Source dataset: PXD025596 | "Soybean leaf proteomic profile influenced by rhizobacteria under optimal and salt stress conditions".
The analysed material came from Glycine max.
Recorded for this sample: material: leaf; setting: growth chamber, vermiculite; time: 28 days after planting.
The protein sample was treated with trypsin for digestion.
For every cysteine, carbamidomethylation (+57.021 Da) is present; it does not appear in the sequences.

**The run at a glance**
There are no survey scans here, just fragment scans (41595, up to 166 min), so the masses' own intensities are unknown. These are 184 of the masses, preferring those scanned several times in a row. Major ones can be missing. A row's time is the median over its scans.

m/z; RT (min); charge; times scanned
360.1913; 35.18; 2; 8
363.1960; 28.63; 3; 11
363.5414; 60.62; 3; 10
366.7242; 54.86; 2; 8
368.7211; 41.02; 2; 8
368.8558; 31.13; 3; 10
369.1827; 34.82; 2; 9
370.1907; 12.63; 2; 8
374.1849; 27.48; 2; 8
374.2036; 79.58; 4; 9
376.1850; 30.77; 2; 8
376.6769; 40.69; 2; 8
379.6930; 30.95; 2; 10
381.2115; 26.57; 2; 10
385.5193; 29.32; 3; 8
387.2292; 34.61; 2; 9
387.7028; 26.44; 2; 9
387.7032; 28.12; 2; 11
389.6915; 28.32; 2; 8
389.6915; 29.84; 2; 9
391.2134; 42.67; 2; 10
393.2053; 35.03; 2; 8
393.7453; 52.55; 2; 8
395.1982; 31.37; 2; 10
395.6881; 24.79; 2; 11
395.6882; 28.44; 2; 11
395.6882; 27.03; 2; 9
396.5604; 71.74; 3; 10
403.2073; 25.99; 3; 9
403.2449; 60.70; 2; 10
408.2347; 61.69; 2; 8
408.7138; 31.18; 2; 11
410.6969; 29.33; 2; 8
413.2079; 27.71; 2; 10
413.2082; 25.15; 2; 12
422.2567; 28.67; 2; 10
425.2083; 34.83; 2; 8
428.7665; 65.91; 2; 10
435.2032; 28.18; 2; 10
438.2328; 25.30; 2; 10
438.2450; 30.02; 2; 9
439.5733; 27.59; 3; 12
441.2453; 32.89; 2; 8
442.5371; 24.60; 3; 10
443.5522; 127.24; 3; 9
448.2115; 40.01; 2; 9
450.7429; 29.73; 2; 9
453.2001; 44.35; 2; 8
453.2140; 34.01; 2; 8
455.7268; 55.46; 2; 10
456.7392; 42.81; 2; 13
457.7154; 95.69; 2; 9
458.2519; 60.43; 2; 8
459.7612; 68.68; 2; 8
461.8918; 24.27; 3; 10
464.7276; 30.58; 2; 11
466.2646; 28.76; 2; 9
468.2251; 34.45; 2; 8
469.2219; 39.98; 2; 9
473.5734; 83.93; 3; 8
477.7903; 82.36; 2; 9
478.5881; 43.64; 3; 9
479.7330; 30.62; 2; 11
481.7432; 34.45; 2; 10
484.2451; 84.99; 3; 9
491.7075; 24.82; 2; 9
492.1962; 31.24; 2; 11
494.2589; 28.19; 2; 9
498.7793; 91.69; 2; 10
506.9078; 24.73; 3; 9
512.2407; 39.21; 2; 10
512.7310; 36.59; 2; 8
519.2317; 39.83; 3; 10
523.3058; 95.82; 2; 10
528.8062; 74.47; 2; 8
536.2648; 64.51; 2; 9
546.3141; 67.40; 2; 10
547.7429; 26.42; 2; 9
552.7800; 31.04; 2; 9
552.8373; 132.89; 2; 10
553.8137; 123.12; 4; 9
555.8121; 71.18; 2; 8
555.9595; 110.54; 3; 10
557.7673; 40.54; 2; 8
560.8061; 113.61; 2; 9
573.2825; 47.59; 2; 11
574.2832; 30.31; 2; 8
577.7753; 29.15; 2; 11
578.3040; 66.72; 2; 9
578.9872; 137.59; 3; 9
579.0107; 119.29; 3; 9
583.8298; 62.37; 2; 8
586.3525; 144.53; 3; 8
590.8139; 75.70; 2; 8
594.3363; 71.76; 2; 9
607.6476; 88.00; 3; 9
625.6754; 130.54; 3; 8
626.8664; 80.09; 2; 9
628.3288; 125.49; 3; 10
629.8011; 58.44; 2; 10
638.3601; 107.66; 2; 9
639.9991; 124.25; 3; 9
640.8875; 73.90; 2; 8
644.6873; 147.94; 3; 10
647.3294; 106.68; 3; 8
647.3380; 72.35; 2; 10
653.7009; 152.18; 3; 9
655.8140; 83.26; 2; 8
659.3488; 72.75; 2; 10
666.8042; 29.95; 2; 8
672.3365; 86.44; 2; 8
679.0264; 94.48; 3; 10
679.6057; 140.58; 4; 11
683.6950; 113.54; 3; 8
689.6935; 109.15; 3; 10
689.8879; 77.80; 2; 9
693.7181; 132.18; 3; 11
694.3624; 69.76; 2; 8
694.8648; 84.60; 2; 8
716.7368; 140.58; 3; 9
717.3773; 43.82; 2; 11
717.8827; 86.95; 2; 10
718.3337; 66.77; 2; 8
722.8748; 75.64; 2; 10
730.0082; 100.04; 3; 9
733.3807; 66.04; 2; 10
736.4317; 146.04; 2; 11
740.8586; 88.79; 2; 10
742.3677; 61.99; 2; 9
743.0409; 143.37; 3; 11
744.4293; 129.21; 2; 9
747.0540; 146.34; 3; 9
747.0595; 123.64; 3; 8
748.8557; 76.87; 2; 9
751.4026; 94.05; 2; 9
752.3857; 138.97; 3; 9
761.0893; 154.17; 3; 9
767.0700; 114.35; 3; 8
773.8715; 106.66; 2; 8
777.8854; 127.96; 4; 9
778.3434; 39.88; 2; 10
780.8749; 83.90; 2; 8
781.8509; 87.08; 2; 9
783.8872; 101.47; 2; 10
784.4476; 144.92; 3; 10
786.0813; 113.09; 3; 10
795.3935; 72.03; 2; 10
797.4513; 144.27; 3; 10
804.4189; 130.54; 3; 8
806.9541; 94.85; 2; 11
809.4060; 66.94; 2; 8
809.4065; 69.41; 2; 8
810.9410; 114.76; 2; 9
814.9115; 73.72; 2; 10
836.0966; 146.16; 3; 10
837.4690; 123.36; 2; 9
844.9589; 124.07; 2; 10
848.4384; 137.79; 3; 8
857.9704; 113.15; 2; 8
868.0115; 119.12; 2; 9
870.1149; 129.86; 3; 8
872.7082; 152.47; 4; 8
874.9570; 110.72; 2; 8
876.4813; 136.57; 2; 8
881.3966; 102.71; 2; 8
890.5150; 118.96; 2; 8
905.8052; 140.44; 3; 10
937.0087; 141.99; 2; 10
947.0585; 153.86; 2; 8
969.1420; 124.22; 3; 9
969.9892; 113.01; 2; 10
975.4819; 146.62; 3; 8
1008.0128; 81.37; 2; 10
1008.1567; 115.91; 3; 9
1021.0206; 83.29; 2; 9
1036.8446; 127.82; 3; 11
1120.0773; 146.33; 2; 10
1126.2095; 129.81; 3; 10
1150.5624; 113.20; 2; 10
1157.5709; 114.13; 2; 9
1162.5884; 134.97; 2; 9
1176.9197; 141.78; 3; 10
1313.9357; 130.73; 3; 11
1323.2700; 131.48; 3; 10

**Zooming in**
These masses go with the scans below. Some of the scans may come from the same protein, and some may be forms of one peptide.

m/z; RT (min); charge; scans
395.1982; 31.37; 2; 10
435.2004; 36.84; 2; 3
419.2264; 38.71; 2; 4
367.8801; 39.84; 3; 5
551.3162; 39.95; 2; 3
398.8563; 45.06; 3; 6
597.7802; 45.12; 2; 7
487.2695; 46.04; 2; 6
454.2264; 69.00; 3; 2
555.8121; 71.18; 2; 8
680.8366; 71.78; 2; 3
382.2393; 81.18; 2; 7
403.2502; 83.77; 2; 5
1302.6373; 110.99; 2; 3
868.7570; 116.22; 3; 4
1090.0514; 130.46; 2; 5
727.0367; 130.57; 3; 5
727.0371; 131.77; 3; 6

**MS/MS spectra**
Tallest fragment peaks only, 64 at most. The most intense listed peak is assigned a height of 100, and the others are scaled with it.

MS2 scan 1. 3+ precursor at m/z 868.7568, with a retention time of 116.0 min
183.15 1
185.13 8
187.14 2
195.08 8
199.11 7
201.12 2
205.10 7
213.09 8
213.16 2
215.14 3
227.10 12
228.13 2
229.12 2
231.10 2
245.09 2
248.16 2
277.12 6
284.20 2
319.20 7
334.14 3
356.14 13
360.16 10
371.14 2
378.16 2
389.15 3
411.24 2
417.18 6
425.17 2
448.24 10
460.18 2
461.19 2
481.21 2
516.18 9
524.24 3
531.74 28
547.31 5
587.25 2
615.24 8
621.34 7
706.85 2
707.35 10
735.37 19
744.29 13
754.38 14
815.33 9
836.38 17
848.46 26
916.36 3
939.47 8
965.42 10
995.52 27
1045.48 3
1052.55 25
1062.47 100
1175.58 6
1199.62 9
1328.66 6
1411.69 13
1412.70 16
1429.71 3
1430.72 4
Best hit: LAVEAHNIFGFETIPEECVEATK (firm, 99%)
Fragment ions:
* 248.16 = y2
* 319.20 = y3
* 448.24 = y4
* 547.31 = y5
* 707.35 = y6
* 836.38 = y7
* 965.42 = y8
* 1062.47 = y9
* 531.74 = y9(2+)
* 1175.58 = y10
* 185.13 = b2
* 284.20 = b3
* 621.34 = b6
* 735.37 = b7
* 848.46 = b8
* 995.52 = b9
* 1052.55 = b10
* 1199.62 = b11
* 1328.66 = b12
* 1429.71 = b13
* 1411.69 = b13-H2O
* 1412.70 = b13-NH3
* 706.85 = b13-NH3(2+)
* 187.14 = int TI-CO
* 199.11 = int PE-CO
* 201.12 = int VE-CO
* 205.10 = int FG
* 213.09 = int ET-H2O
* 215.14 = int TI
* 227.10 = int PE
* 228.13 = int NI
* 229.12 = int VE
* 231.10 = int ET
* 277.12 = int FE
* 334.14 = int GFE
* 356.14 = int PEE
* 360.16 = int FET-H2O
* 378.16 = int FET
* 460.18 = int CVEA
* 516.18 = int PEEC
* 615.24 = int PEECV
* 744.29 = int PEECVE
* 1430.72 = b13 iso1

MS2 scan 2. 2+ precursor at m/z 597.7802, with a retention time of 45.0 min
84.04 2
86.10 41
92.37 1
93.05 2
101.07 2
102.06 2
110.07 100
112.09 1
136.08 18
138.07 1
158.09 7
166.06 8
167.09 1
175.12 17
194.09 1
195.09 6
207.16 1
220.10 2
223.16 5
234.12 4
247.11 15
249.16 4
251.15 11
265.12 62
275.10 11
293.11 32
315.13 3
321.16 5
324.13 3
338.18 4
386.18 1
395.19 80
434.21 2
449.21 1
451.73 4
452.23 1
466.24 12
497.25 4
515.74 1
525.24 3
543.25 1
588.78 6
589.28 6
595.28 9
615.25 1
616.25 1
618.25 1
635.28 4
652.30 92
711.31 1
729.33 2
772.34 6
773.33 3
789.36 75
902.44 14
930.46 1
Best hit: EYIHGEQYR (firm, 99%)
Fragment ions:
* 175.12 = y1
* 338.18 = y2
* 466.24 = y3
* 595.28 = y4
* 652.30 = y5
* 789.36 = y6
* 395.19 = y6(2+)
* 902.44 = y7
* 451.73 = y7(2+)
* 293.11 = b2
* 543.25 = b4
* 158.09 = y1-NH3
* 321.16 = y2-NH3
* 449.21 = y3-NH3
* 635.28 = y5-NH3
* 772.34 = y6-NH3
* 386.18 = y6-H2O(2+)
* 275.10 = b2-H2O
* 525.24 = b4-H2O
* 711.31 = b6-H2O
* 102.06 = a1
* 265.12 = a2
* 588.78 = precursor-H2O(2+)
* 167.09 = int HG-CO
* 195.09 = int HG
* 223.16 = int IH-CO
* 251.15 = int IH
* 315.13 = int GEQ
* 324.13 = int HGE
* 84.04 = immonium E-H2O
* 86.10 = immonium L/I
* 101.07 = immonium Q
* 110.07 = immonium H
* 112.09 = immonium R-NH3
* 136.08 = immonium Y
* 589.28 = precursor-H2O(2+) iso1

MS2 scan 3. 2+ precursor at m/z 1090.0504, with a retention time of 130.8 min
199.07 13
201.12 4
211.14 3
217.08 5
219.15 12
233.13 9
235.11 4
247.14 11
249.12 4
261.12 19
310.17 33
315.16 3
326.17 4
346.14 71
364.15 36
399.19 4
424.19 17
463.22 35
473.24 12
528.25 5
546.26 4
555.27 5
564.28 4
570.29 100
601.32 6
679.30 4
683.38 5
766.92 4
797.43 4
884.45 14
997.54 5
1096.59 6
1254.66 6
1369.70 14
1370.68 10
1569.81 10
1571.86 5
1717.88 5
Best hit: DTFVFSIDGTVLSNIPYYK (firm, 99%)
Fragment ions:
* 310.17 = y2
* 473.24 = y3
* 570.29 = y4
* 683.38 = y5
* 797.43 = y6
* 884.45 = y7
* 997.54 = y8
* 1096.59 = y9
* 1254.66 = y11
* 1369.70 = y12
* 1569.81 = y14
* 217.08 = b2
* 364.15 = b3
* 463.22 = b4
* 199.07 = b2-H2O
* 346.14 = b3-H2O
* 679.30 = b6-H2O
* 201.12 = int SI
* 211.14 = int IP
* 219.15 = int FV-CO
* 233.13 = int PY-CO
* 235.11 = int FS
* 247.14 = int FV
* 249.12 = int TF
* 261.12 = int PY
* 315.16 = int LSN
* 424.19 = int PYY

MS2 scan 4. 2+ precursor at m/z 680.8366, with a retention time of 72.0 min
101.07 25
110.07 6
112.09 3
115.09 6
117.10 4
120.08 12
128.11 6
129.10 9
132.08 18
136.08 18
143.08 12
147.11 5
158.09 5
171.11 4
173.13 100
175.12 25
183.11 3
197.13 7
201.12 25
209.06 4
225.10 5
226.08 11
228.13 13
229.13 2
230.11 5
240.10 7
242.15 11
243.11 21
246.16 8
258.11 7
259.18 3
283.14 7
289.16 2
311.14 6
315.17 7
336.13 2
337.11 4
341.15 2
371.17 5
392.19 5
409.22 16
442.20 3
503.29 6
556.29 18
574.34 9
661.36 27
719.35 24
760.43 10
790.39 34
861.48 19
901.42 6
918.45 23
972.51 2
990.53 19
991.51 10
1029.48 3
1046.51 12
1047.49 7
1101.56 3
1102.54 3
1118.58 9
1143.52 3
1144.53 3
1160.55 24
Best hit: TVNQQAYFYAR (firm, 99%)
Fragment ions:
* 175.12 = y1
* 246.16 = y2
* 409.22 = y3
* 556.29 = y4
* 719.35 = y5
* 790.39 = y6
* 918.45 = y7
* 1046.51 = y8
* 1160.55 = y9
* 201.12 = b2
* 315.17 = b3
* 158.09 = y1-NH3
* 229.13 = y2-NH3
* 392.19 = y3-NH3
* 901.42 = y7-NH3
* 1029.48 = y8-NH3
* 1143.52 = y9-NH3
* 183.11 = b2-H2O
* 173.13 = a2
* 243.11 = int NQ
* 371.17 = int NQQ
* 442.20 = int NQQA
* 101.07 = immonium Q
* 112.09 = immonium R-NH3
* 120.08 = immonium F
* 136.08 = immonium Y
* 1144.53 = y9-NH3 iso1
Probably mixed in: AAVQETVSATLNR/2 at m/z 680.37, with b2 143.08, b3 242.15, y2 289.16, y4 503.29, y5 574.34, y6 661.36, y7 760.43, y8 861.48, y9 990.53, y10 1118.58

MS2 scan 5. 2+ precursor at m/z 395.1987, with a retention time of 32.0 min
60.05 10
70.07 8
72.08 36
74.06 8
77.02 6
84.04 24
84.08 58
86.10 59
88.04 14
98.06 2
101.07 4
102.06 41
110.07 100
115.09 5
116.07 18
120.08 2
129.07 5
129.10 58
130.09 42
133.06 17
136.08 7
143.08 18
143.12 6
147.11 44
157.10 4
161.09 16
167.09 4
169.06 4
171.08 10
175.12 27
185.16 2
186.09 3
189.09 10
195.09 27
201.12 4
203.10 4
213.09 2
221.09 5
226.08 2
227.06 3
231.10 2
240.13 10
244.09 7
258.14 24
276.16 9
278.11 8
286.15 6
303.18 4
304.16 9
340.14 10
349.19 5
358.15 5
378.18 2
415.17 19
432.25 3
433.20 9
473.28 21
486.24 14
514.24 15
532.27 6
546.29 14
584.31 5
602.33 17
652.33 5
Best hit: HGYGVEK (firm, 99%)
Fragment ions:
* 147.11 = y1
* 276.16 = y2
* 432.25 = y4
* 652.33 = y6
* 195.09 = b2
* 358.15 = b3
* 415.17 = b4
* 514.24 = b5
* 129.10 = y1-H2O
* 130.09 = y1-NH3
* 258.14 = y2-H2O
* 340.14 = b3-H2O
* 167.09 = a2
* 486.24 = a5
* 278.11 = int GYG
* 72.08 = immonium V
* 84.04 = immonium E-H2O
* 84.08 = immonium K-NH3
* 102.06 = immonium E
* 110.07 = immonium H
* 136.08 = immonium Y

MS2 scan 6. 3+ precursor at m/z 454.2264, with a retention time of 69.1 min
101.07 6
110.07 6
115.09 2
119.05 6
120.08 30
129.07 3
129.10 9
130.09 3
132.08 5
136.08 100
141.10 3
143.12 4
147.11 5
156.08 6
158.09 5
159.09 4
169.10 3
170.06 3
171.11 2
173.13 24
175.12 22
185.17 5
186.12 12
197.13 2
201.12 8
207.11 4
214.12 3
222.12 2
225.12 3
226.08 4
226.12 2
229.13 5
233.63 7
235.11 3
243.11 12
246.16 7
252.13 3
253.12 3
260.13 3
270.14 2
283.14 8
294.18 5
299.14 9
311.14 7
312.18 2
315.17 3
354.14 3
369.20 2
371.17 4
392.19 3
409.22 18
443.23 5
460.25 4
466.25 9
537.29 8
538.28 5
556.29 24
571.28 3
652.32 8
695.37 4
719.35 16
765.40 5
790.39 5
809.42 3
Same neutral mass as scan 4, in a different charge state, but 3 min earlier. Recurring here: that scan's b2, b3, y1, y2, y3, y4, y5 and y6.
Best hit: TVNQQAYFYAR (firm, 99%)
Fragment ions:
* 175.12 = y1
* 246.16 = y2
* 409.22 = y3
* 556.29 = y4
* 719.35 = y5
* 790.39 = y6
* 201.12 = b2
* 315.17 = b3
* 443.23 = b4
* 571.28 = b5
* 158.09 = y1-NH3
* 229.13 = y2-NH3
* 392.19 = y3-NH3
* 538.28 = y4-H2O
* 173.13 = a2
* 186.12 = int VN-CO
* 207.11 = int AY-CO
* 214.12 = int VN
* 235.11 = int AY
* 243.11 = int NQ
* 283.14 = int YF-CO
* 311.14 = int YF
* 371.17 = int NQQ
* 101.07 = immonium Q
* 120.08 = immonium F
* 136.08 = immonium Y

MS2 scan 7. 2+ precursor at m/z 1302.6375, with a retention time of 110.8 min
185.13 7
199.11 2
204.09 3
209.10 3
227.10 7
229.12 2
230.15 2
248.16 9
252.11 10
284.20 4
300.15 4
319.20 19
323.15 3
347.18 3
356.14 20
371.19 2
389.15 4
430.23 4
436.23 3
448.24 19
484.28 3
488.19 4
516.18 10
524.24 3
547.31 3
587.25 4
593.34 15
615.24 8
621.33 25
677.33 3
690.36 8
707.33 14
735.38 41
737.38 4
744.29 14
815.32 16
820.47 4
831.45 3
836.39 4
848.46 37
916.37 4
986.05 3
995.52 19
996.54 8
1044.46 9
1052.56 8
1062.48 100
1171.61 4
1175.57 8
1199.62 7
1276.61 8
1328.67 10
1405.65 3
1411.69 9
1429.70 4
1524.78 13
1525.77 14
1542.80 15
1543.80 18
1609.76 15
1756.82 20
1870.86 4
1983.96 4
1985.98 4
The same neutral mass as scan 1, in a different charge state, but 5 min earlier. The peaks in common include that scan's y2, y3, y4, y5, y6, y7, y9 and y10.
Best hit: LAVEAHNIFGFETIPEECVEATK (firm, 99%)
Fragment ions:
* 248.16 = y2
* 319.20 = y3
* 448.24 = y4
* 547.31 = y5
* 707.33 = y6
* 836.39 = y7
* 1062.48 = y9
* 1175.57 = y10
* 1276.61 = y11
* 1405.65 = y12
* 1609.76 = y14
* 1756.82 = y15
* 1983.96 = y17
* 185.13 = b2
* 284.20 = b3
* 484.28 = b5
* 621.33 = b6
* 735.38 = b7
* 848.46 = b8
* 995.52 = b9
* 1052.56 = b10
* 1199.62 = b11
* 1328.67 = b12
* 1429.70 = b13
* 1542.80 = b14
* 230.15 = y2-H2O
* 430.23 = y4-H2O
* 1044.46 = y9-H2O
* 831.45 = b8-NH3
* 1411.69 = b13-H2O
* 1524.78 = b14-H2O
* 1525.77 = b14-NH3
* 593.34 = a6
* 820.47 = a8
* 199.11 = int PE-CO
* 209.10 = int AH
* 227.10 = int PE
* 229.12 = int VE
* 252.11 = int HN
* 300.15 = int AVE
* 323.15 = int AHN
* 356.14 = int PEE
* 371.19 = int AVEA
* 389.15 = int ECV
* 436.23 = int AHNI
* 615.24 = int PEECV
* 744.29 = int PEECVE
* 1543.80 = b14 iso1

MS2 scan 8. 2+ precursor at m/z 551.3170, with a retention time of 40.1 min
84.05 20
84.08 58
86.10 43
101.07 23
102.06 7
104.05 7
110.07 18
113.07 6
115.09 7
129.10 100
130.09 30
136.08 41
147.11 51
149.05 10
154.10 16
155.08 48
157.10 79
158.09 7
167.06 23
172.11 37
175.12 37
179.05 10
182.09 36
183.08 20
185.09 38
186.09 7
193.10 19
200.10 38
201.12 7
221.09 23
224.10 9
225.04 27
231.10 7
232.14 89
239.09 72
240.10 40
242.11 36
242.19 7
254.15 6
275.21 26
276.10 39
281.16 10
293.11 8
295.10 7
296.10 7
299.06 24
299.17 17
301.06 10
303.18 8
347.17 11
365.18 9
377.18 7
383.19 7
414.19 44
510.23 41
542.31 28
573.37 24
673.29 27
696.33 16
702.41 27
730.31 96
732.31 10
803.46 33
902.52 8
Best hit: QAVTEANLKK (firm, 99%)
Fragment ions:
* 147.11 = y1
* 275.21 = y2
* 573.37 = y5
* 702.41 = y6
* 803.46 = y7
* 902.52 = y8
* 200.10 = b2
* 299.17 = b3
* 129.10 = y1-H2O
* 130.09 = y1-NH3
* 182.09 = b2-H2O
* 183.08 = b2-NH3
* 281.16 = b3-H2O
* 383.19 = b4-NH3
* 696.33 = b7-H2O
* 101.07 = a1
* 172.11 = a2
* 542.31 = precursor-H2O(2+)
* 84.05 = immonium E-H2O
* 84.08 = immonium K-NH3
* 86.10 = immonium L/I
* 102.06 = immonium E

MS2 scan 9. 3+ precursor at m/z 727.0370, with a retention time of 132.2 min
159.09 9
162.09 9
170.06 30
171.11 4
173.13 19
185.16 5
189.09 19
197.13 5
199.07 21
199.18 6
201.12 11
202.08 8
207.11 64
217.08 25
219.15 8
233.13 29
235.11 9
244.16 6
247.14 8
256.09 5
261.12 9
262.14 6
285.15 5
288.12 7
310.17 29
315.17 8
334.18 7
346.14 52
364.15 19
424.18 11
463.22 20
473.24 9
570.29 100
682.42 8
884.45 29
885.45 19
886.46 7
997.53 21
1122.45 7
The same neutral mass as scan 3, in a different charge state. Shared peaks include scan 3's b2, b3, b4, y2, y3, y4, y7 and y8.
Best hit: DTFVFSIDGTVLSNIPYYK (good, 90%)
Fragment ions:
* 310.17 = y2
* 473.24 = y3
* 570.29 = y4
* 884.45 = y7
* 997.53 = y8
* 217.08 = b2
* 364.15 = b3
* 463.22 = b4
* 199.07 = b2-H2O
* 346.14 = b3-H2O
* 189.09 = a2
* 173.13 = int SI-CO
* 201.12 = int SI
* 202.08 = int SN
* 207.11 = int FS-CO
* 219.15 = int FV-CO
* 233.13 = int PY-CO
* 235.11 = int FS
* 247.14 = int FV
* 261.12 = int PY
* 315.17 = int LSN
* 334.18 = int VFS
* 424.18 = int PYY

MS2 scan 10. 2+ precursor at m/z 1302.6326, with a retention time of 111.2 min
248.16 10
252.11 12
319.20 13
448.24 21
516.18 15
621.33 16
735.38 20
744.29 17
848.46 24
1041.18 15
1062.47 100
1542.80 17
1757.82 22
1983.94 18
Same neutral mass as scan 1, at another charge, but 5 min earlier. Shared peaks include that scan's b6, b7, b8, y2, y3, y4 and y9.
Best hit: LAVEAHNIFGFETIPEECVEATK (good, 90%)
Fragment ions:
* 248.16 = y2
* 319.20 = y3
* 448.24 = y4
* 1062.47 = y9
* 1983.94 = y17
* 621.33 = b6
* 735.38 = b7
* 848.46 = b8
* 1542.80 = b14
* 516.18 = int PEEC
* 744.29 = int PEECVE

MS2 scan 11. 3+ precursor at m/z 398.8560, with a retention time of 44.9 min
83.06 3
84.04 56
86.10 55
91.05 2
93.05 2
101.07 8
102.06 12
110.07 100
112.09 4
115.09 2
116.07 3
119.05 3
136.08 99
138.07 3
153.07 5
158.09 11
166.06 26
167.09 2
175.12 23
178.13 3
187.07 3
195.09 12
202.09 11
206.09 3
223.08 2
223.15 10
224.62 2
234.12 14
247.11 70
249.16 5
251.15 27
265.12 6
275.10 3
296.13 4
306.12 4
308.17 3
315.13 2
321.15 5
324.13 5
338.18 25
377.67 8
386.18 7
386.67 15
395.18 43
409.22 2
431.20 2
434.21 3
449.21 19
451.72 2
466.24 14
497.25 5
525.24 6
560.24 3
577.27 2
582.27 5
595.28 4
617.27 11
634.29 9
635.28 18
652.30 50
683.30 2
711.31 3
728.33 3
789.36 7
The same neutral mass as scan 2, in a different charge state and at about the same time. Recurring here: scan 2's y1, y2, y3, y4, y5, y6, y6(2+) and y7(2+).
Best hit: EYIHGEQYR (firm, 99%)
Fragment ions:
* 175.12 = y1
* 338.18 = y2
* 466.24 = y3
* 595.28 = y4
* 652.30 = y5
* 789.36 = y6
* 395.18 = y6(2+)
* 451.72 = y7(2+)
* 158.09 = y1-NH3
* 321.15 = y2-NH3
* 449.21 = y3-NH3
* 577.27 = y4-H2O
* 634.29 = y5-H2O
* 635.28 = y5-NH3
* 386.18 = y6-H2O(2+)
* 386.67 = y6-NH3(2+)
* 275.10 = b2-H2O
* 525.24 = b4-H2O
* 582.27 = b5-H2O
* 711.31 = b6-H2O
* 102.06 = a1
* 265.12 = a2
* 167.09 = int HG-CO
* 187.07 = int GE
* 195.09 = int HG
* 223.15 = int IH-CO
* 251.15 = int IH
* 306.12 = int HGE-H2O
* 308.17 = int IHG
* 315.13 = int GEQ
* 324.13 = int HGE
* 84.04 = immonium E-H2O
* 86.10 = immonium L/I
* 101.07 = immonium Q
* 110.07 = immonium H
* 112.09 = immonium R-NH3
* 136.08 = immonium Y

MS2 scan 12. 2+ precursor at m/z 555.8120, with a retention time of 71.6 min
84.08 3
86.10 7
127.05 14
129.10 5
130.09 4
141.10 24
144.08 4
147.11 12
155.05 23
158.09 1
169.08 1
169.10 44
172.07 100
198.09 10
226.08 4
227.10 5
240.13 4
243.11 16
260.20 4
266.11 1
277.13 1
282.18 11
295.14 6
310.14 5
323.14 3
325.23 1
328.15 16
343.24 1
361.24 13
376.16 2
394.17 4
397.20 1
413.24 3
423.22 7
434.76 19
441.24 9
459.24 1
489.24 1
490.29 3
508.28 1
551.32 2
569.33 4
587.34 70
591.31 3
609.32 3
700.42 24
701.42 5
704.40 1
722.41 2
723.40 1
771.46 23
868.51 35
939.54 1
Best hit: GNAPALPETLK (firm, 99%)
Fragment ions:
* 147.11 = y1
* 260.20 = y2
* 361.24 = y3
* 490.29 = y4
* 587.34 = y5
* 700.42 = y6
* 771.46 = y7
* 868.51 = y8
* 434.76 = y8(2+)
* 172.07 = b2
* 243.11 = b3
* 129.10 = y1-H2O
* 130.09 = y1-NH3
* 343.24 = y3-H2O
* 569.33 = y5-H2O
* 155.05 = b2-NH3
* 226.08 = b3-NH3
* 323.14 = b4-NH3
* 394.17 = b5-NH3
* 144.08 = a2
* 141.10 = int AP-CO
* 169.10 = int AP
* 227.10 = int PE
* 240.13 = int APA
* 282.18 = int PAL
* 310.14 = int PET-H2O
* 328.15 = int PET
* 441.24 = int LPET
* 508.28 = int PALPE
* 84.08 = immonium K-NH3
* 86.10 = immonium L/I

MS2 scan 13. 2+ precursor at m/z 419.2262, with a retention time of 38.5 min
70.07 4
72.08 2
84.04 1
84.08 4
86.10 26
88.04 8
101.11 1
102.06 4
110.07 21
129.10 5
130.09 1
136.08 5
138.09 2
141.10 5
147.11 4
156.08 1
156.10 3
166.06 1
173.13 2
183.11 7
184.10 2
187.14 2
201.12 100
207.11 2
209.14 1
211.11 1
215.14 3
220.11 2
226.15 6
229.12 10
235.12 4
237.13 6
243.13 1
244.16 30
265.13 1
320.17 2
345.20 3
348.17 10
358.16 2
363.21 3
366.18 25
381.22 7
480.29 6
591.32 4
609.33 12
Best hit: DLEVHPK (firm, 99%)
Fragment ions:
* 147.11 = y1
* 244.16 = y2
* 381.22 = y3
* 480.29 = y4
* 609.33 = y5
* 229.12 = b2
* 358.16 = b3
* 129.10 = y1-H2O
* 130.09 = y1-NH3
* 226.15 = y2-H2O
* 363.21 = y3-H2O
* 591.32 = y5-H2O
* 211.11 = b2-H2O
* 88.04 = a1
* 201.12 = a2
* 209.14 = int VH-CO
* 215.14 = int LE-CO
* 235.12 = int HP
* 237.13 = int VH
* 243.13 = int LE
* 348.17 = int EVH-H2O
* 366.18 = int EVH
* 70.07 = immonium P
* 72.08 = immonium V
* 84.04 = immonium E-H2O
* 84.08 = immonium K-NH3
* 86.10 = immonium L/I
* 101.11 = immonium K
* 102.06 = immonium E
* 110.07 = immonium H

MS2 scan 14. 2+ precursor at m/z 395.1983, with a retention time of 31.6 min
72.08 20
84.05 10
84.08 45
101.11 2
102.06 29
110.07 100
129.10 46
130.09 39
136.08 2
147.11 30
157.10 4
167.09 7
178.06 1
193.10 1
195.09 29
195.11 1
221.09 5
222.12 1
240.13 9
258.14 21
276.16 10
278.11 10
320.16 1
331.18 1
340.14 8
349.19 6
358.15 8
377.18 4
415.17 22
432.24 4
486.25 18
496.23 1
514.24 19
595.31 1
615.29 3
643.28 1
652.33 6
The same precursor as scan 5 and at about the same time. Recurring here: scan 5's b2, b3, b4, b5, y1, y2, y4 and y6.
Best hit: HGYGVEK (firm, 99%)
Fragment ions:
* 147.11 = y1
* 276.16 = y2
* 432.24 = y4
* 595.31 = y5
* 652.33 = y6
* 195.09 = b2
* 358.15 = b3
* 415.17 = b4
* 514.24 = b5
* 643.28 = b6
* 129.10 = y1-H2O
* 130.09 = y1-NH3
* 258.14 = y2-H2O
* 340.14 = b3-H2O
* 496.23 = b5-H2O
* 167.09 = a2
* 486.25 = a5
* 615.29 = a6
* 157.10 = int GV
* 193.10 = int GY-CO
* 221.09 = int GY
* 278.11 = int GYG
* 320.16 = int YGV
* 377.18 = int GYGV
* 72.08 = immonium V
* 84.05 = immonium E-H2O
* 84.08 = immonium K-NH3
* 101.11 = immonium K
* 102.06 = immonium E
* 110.07 = immonium H
* 136.08 = immonium Y

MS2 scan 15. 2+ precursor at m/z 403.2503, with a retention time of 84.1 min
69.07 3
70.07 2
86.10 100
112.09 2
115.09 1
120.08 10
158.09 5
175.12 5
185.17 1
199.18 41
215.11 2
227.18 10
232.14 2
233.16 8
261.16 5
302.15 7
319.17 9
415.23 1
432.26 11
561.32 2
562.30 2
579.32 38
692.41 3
Best hit: IIFLSGR (firm, 99%)
Fragment ions:
* 175.12 = y1
* 232.14 = y2
* 319.17 = y3
* 432.26 = y4
* 579.32 = y5
* 692.41 = y6
* 227.18 = b2
* 158.09 = y1-NH3
* 215.11 = y2-NH3
* 302.15 = y3-NH3
* 415.23 = y4-NH3
* 561.32 = y5-H2O
* 562.30 = y5-NH3
* 199.18 = a2
* 233.16 = int IF-CO
* 261.16 = int IF
* 86.10 = immonium L/I
* 112.09 = immonium R-NH3
* 120.08 = immonium F

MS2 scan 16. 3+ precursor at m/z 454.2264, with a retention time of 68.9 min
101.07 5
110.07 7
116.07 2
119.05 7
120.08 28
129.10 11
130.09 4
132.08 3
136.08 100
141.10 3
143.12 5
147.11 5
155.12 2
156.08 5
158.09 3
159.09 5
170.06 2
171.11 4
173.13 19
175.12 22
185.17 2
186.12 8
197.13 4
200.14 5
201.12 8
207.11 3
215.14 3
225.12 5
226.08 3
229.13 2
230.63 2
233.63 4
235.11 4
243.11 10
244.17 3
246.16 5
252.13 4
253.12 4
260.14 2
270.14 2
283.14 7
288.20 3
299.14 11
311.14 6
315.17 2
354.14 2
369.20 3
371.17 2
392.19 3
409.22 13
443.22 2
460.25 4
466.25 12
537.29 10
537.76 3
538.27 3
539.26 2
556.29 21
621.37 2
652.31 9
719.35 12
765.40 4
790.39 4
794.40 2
Same precursor as scan 6 and at about the same time. The peaks in common include that scan's b3, b4, y1, y2, y3, y4, y5 and y6.
Best hit: TVNQQAYFYAR (firm, 99%)
Fragment ions:
* 175.12 = y1
* 246.16 = y2
* 409.22 = y3
* 556.29 = y4
* 719.35 = y5
* 790.39 = y6
* 201.12 = b2
* 315.17 = b3
* 443.22 = b4
* 158.09 = y1-NH3
* 229.13 = y2-NH3
* 392.19 = y3-NH3
* 538.27 = y4-H2O
* 539.26 = y4-NH3
* 173.13 = a2
* 207.11 = int AY-CO
* 235.11 = int AY
* 243.11 = int NQ
* 283.14 = int YF-CO
* 311.14 = int YF
* 371.17 = int NQQ
* 101.07 = immonium Q
* 120.08 = immonium F
* 136.08 = immonium Y

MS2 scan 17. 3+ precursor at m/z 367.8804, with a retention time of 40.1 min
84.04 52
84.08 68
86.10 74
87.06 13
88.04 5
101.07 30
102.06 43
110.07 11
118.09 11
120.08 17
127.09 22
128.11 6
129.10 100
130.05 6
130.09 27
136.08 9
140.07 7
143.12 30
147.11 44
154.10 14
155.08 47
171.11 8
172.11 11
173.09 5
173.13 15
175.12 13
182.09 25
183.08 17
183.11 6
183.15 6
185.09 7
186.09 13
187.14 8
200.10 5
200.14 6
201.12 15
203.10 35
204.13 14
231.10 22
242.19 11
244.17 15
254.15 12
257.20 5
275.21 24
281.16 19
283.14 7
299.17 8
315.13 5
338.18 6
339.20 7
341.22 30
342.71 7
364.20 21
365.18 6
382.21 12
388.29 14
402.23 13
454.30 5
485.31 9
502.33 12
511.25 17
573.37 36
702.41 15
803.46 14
The same neutral mass as scan 8, in a different charge state and at about the same time. The peaks in common include scan 8's b2, b3, y1, y2, y5, y6 and y7.
Best hit: QAVTEANLKK (firm, 99%)
Fragment ions:
* 147.11 = y1
* 275.21 = y2
* 388.29 = y3
* 502.33 = y4
* 573.37 = y5
* 702.41 = y6
* 803.46 = y7
* 402.23 = y7(2+)
* 200.10 = b2
* 299.17 = b3
* 129.10 = y1-H2O
* 130.09 = y1-NH3
* 257.20 = y2-H2O
* 485.31 = y4-NH3
* 342.71 = y6-H2O(2+)
* 182.09 = b2-H2O
* 183.08 = b2-NH3
* 281.16 = b3-H2O
* 382.21 = b4-H2O
* 511.25 = b5-H2O
* 101.07 = a1
* 172.11 = a2
* 315.13 = int EAN
* 84.04 = immonium E-H2O
* 84.08 = immonium K-NH3
* 86.10 = immonium L/I
* 87.06 = immonium N
* 102.06 = immonium E

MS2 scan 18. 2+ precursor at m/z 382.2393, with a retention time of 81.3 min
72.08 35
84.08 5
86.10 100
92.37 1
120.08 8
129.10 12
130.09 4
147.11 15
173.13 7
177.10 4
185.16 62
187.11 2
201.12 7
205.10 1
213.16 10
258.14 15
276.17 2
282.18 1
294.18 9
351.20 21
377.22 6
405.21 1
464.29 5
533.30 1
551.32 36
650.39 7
Best hit: LVSLGFK (firm, 99%)
Fragment ions:
* 147.11 = y1
* 294.18 = y2
* 351.20 = y3
* 464.29 = y4
* 551.32 = y5
* 650.39 = y6
* 213.16 = b2
* 129.10 = y1-H2O
* 130.09 = y1-NH3
* 276.17 = y2-H2O
* 533.30 = y5-H2O
* 282.18 = b3-H2O
* 185.16 = a2
* 173.13 = int SL-CO
* 177.10 = int GF-CO
* 187.11 = int VS
* 201.12 = int SL
* 205.10 = int GF
* 258.14 = int SLG
* 405.21 = int SLGF
* 72.08 = immonium V
* 84.08 = immonium K-NH3
* 86.10 = immonium L/I
* 120.08 = immonium F

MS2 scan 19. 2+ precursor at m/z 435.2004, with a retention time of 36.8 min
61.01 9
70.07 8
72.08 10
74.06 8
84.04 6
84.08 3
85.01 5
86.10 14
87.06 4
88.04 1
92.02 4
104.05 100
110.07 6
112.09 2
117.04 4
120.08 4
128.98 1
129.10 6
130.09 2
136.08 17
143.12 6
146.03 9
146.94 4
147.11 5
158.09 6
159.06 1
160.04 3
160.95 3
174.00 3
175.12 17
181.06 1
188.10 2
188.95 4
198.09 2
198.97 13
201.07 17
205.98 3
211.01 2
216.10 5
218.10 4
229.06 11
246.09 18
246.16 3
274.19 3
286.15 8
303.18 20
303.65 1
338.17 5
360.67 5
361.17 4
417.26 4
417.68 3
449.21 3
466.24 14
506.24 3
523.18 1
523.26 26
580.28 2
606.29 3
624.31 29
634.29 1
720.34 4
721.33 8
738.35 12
Best hit: MNTGYGAR (firm, 99%)
Fragment ions:
* 175.12 = y1
* 246.16 = y2
* 303.18 = y3
* 466.24 = y4
* 523.26 = y5
* 624.31 = y6
* 738.35 = y7
* 246.09 = b2
* 158.09 = y1-NH3
* 286.15 = y3-NH3
* 449.21 = y4-NH3
* 506.24 = y5-NH3
* 606.29 = y6-H2O
* 303.65 = y6-H2O(2+)
* 720.34 = y7-H2O
* 721.33 = y7-NH3
* 360.67 = y7-H2O(2+)
* 361.17 = y7-NH3(2+)
* 229.06 = b2-NH3
* 218.10 = a2
* 188.10 = int NT-CO
* 198.09 = int NT-H2O
* 216.10 = int NT
* 74.06 = immonium T
* 87.06 = immonium N
* 104.05 = immonium M
* 112.09 = immonium R-NH3
* 136.08 = immonium Y

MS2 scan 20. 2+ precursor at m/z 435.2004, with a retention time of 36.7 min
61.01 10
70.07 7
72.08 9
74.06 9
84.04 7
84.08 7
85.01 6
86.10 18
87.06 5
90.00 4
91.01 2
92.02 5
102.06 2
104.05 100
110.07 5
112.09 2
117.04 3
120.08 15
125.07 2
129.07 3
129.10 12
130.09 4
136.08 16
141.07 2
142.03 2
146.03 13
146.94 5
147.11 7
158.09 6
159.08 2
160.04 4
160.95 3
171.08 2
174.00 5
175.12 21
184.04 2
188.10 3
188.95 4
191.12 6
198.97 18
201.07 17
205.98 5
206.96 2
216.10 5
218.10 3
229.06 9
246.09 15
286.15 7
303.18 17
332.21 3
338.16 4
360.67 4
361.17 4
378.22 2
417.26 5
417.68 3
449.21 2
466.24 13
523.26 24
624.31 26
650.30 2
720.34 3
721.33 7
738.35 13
Same precursor as scan 19 and at about the same time. Shared peaks include scan 19's b2, y1, y3, y4, y5, y6 and y7.
Best hit: MNTGYGAR (firm, 99%)
Fragment ions:
* 175.12 = y1
* 303.18 = y3
* 466.24 = y4
* 523.26 = y5
* 624.31 = y6
* 738.35 = y7
* 246.09 = b2
* 158.09 = y1-NH3
* 286.15 = y3-NH3
* 449.21 = y4-NH3
* 720.34 = y7-H2O
* 721.33 = y7-NH3
* 360.67 = y7-H2O(2+)
* 361.17 = y7-NH3(2+)
* 229.06 = b2-NH3
* 218.10 = a2
* 129.07 = int GA
* 141.07 = int TG-H2O
* 159.08 = int TG
* 188.10 = int NT-CO
* 216.10 = int NT
* 74.06 = immonium T
* 87.06 = immonium N
* 104.05 = immonium M
* 112.09 = immonium R-NH3
* 136.08 = immonium Y

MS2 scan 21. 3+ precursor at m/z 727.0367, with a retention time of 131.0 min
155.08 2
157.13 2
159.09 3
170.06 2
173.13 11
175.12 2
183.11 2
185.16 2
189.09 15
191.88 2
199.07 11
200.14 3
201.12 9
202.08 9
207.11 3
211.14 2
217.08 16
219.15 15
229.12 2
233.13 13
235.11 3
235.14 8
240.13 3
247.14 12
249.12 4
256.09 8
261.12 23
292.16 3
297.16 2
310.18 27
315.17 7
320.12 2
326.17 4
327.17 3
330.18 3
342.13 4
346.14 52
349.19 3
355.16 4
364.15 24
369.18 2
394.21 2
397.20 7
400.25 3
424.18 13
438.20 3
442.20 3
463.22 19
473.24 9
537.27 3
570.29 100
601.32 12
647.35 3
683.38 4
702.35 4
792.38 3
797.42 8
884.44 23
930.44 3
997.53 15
The same precursor as scan 9. The peaks in common include that scan's b2, b3, b4, y2, y3, y4, y7 and y8.
Best hit: DTFVFSIDGTVLSNIPYYK (firm, 99%)
Fragment ions:
* 310.18 = y2
* 473.24 = y3
* 570.29 = y4
* 683.38 = y5
* 797.42 = y6
* 884.44 = y7
* 997.53 = y8
* 217.08 = b2
* 364.15 = b3
* 463.22 = b4
* 292.16 = y2-H2O
* 199.07 = b2-H2O
* 346.14 = b3-H2O
* 792.38 = b7-H2O
* 189.09 = a2
* 173.13 = int SI-CO
* 183.11 = int SI-H2O
* 201.12 = int SI
* 202.08 = int SN
* 207.11 = int FS-CO
* 211.14 = int IP
* 219.15 = int FV-CO
* 229.12 = int ID
* 233.13 = int PY-CO
* 235.11 = int FS
* 247.14 = int FV
* 249.12 = int TF
* 261.12 = int PY
* 297.16 = int LSN-H2O
* 315.17 = int LSN
* 394.21 = int FVF
* 537.27 = int IPYY

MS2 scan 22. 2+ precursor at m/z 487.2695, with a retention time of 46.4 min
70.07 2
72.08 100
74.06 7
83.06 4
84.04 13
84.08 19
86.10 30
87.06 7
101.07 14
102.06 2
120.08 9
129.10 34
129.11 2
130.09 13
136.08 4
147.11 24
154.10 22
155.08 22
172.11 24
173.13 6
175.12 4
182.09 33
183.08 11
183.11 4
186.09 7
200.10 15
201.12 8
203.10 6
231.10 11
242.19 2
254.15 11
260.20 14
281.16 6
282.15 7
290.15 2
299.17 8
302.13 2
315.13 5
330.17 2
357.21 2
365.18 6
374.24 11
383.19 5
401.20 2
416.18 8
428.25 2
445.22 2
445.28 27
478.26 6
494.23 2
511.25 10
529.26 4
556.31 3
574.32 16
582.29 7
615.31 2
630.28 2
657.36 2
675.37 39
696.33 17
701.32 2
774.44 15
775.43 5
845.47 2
Against scan 17, the neutral mass is about 128.09 Da lighter. The peaks in common include that scan's b2, b3 and y1. Shifted by that mass: that scan's y3 to 260.20 (y2 here), y4 to 374.24 (y3 here), y5 to 445.28 (y4 here), y6 to 574.32 (y5 here), y7 to 675.37 (y6 here).
Best hit: QAVTEANLK (firm, 99%)
Fragment ions:
* 147.11 = y1
* 260.20 = y2
* 374.24 = y3
* 445.28 = y4
* 574.32 = y5
* 675.37 = y6
* 774.44 = y7
* 845.47 = y8
* 200.10 = b2
* 299.17 = b3
* 529.26 = b5
* 129.10 = y1-H2O
* 130.09 = y1-NH3
* 242.19 = y2-H2O
* 357.21 = y3-NH3
* 428.25 = y4-NH3
* 556.31 = y5-H2O
* 657.36 = y6-H2O
* 182.09 = b2-H2O
* 183.08 = b2-NH3
* 281.16 = b3-H2O
* 282.15 = b3-NH3
* 383.19 = b4-NH3
* 511.25 = b5-H2O
* 582.29 = b6-H2O
* 696.33 = b7-H2O
* 101.07 = a1
* 172.11 = a2
* 478.26 = precursor-H2O(2+)
* 173.13 = int VT-CO
* 183.11 = int VT-H2O
* 186.09 = int AN
* 201.12 = int VT
* 203.10 = int TE-CO
* 231.10 = int TE
* 302.13 = int TEA
* 315.13 = int EAN
* 330.17 = int VTE
* 401.20 = int AVTE
* 416.18 = int TEAN
* 72.08 = immonium V
* 74.06 = immonium T
* 84.04 = immonium E-H2O
* 84.08 = immonium K-NH3
* 86.10 = immonium L/I
* 87.06 = immonium N
* 102.06 = immonium E

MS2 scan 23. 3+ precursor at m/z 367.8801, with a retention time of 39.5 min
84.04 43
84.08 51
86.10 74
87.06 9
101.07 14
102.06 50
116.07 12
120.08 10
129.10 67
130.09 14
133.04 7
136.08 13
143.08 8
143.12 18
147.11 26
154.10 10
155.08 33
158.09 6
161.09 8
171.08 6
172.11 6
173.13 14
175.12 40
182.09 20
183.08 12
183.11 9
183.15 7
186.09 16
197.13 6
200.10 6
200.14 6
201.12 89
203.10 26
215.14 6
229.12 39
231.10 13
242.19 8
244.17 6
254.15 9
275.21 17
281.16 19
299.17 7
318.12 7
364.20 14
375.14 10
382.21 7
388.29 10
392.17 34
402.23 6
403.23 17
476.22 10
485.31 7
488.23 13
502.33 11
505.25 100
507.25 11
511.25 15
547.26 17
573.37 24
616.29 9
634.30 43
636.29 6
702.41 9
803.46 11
The same precursor as scan 17. Shared peaks include scan 17's y1, y2, y3, y4, y5, y6, y7 and y7(2+).
Best hit: QAVTEANLKK (firm, 99%)
Fragment ions:
* 147.11 = y1
* 275.21 = y2
* 388.29 = y3
* 502.33 = y4
* 573.37 = y5
* 702.41 = y6
* 803.46 = y7
* 402.23 = y7(2+)
* 200.10 = b2
* 299.17 = b3
* 129.10 = y1-H2O
* 130.09 = y1-NH3
* 485.31 = y4-NH3
* 182.09 = b2-H2O
* 183.08 = b2-NH3
* 281.16 = b3-H2O
* 382.21 = b4-H2O
* 511.25 = b5-H2O
* 101.07 = a1
* 172.11 = a2
* 84.04 = immonium E-H2O
* 84.08 = immonium K-NH3
* 86.10 = immonium L/I
* 87.06 = immonium N
* 102.06 = immonium E

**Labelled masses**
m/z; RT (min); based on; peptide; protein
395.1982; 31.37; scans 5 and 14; HGYGVEK; VSPA (or a close relative)
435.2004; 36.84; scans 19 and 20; MNTGYGAR; VSPA (or a close relative)
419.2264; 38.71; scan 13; DLEVHPK; VSPA (or a close relative)
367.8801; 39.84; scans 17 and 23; QAVTEANLKK; VSPA (or a close relative)
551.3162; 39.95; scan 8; QAVTEANLKK; VSPA (or a close relative)
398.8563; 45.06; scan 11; EYIHGEQYR; VSPA (or a close relative)
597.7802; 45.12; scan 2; EYIHGEQYR; VSPA (or a close relative)
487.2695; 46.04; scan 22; QAVTEANLK; VSPA (or a close relative)
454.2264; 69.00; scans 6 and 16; TVNQQAYFYAR; VSPA (or a close relative)
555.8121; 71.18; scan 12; GNAPALPETLK; VSPA (or a close relative)
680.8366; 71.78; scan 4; TVNQQAYFYAR; VSPA (or a close relative)
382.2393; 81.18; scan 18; LVSLGFK; VSPA (or a close relative)
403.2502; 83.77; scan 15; IIFLSGR; VSPA (or a close relative)
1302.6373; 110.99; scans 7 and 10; LAVEAHNIFGFETIPEECVEATK; VSPA (or a close relative)
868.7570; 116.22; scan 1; LAVEAHNIFGFETIPEECVEATK; VSPA (or a close relative)
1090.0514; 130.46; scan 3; DTFVFSIDGTVLSNIPYYK; VSPA (or a close relative)
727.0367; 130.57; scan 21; DTFVFSIDGTVLSNIPYYK; VSPA (or a close relative)
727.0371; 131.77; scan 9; DTFVFSIDGTVLSNIPYYK; VSPA (or a close relative)

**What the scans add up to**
- Scans 1, 2, 3, 4, 5, 6, 7, 8, 9, 10, 11, 12, 13, 14, 15, 16, 17, 18, 19, 20, 21, 22 and 23: 12 peptides of Stem 28 kDa glycoprotein (VSPA, P15490). These scans cover residues 29-36, 47-78, 83-119, 121-127, 140-150, 155-168 and 173-182 of its 254 residues. Each could also come from a close relative.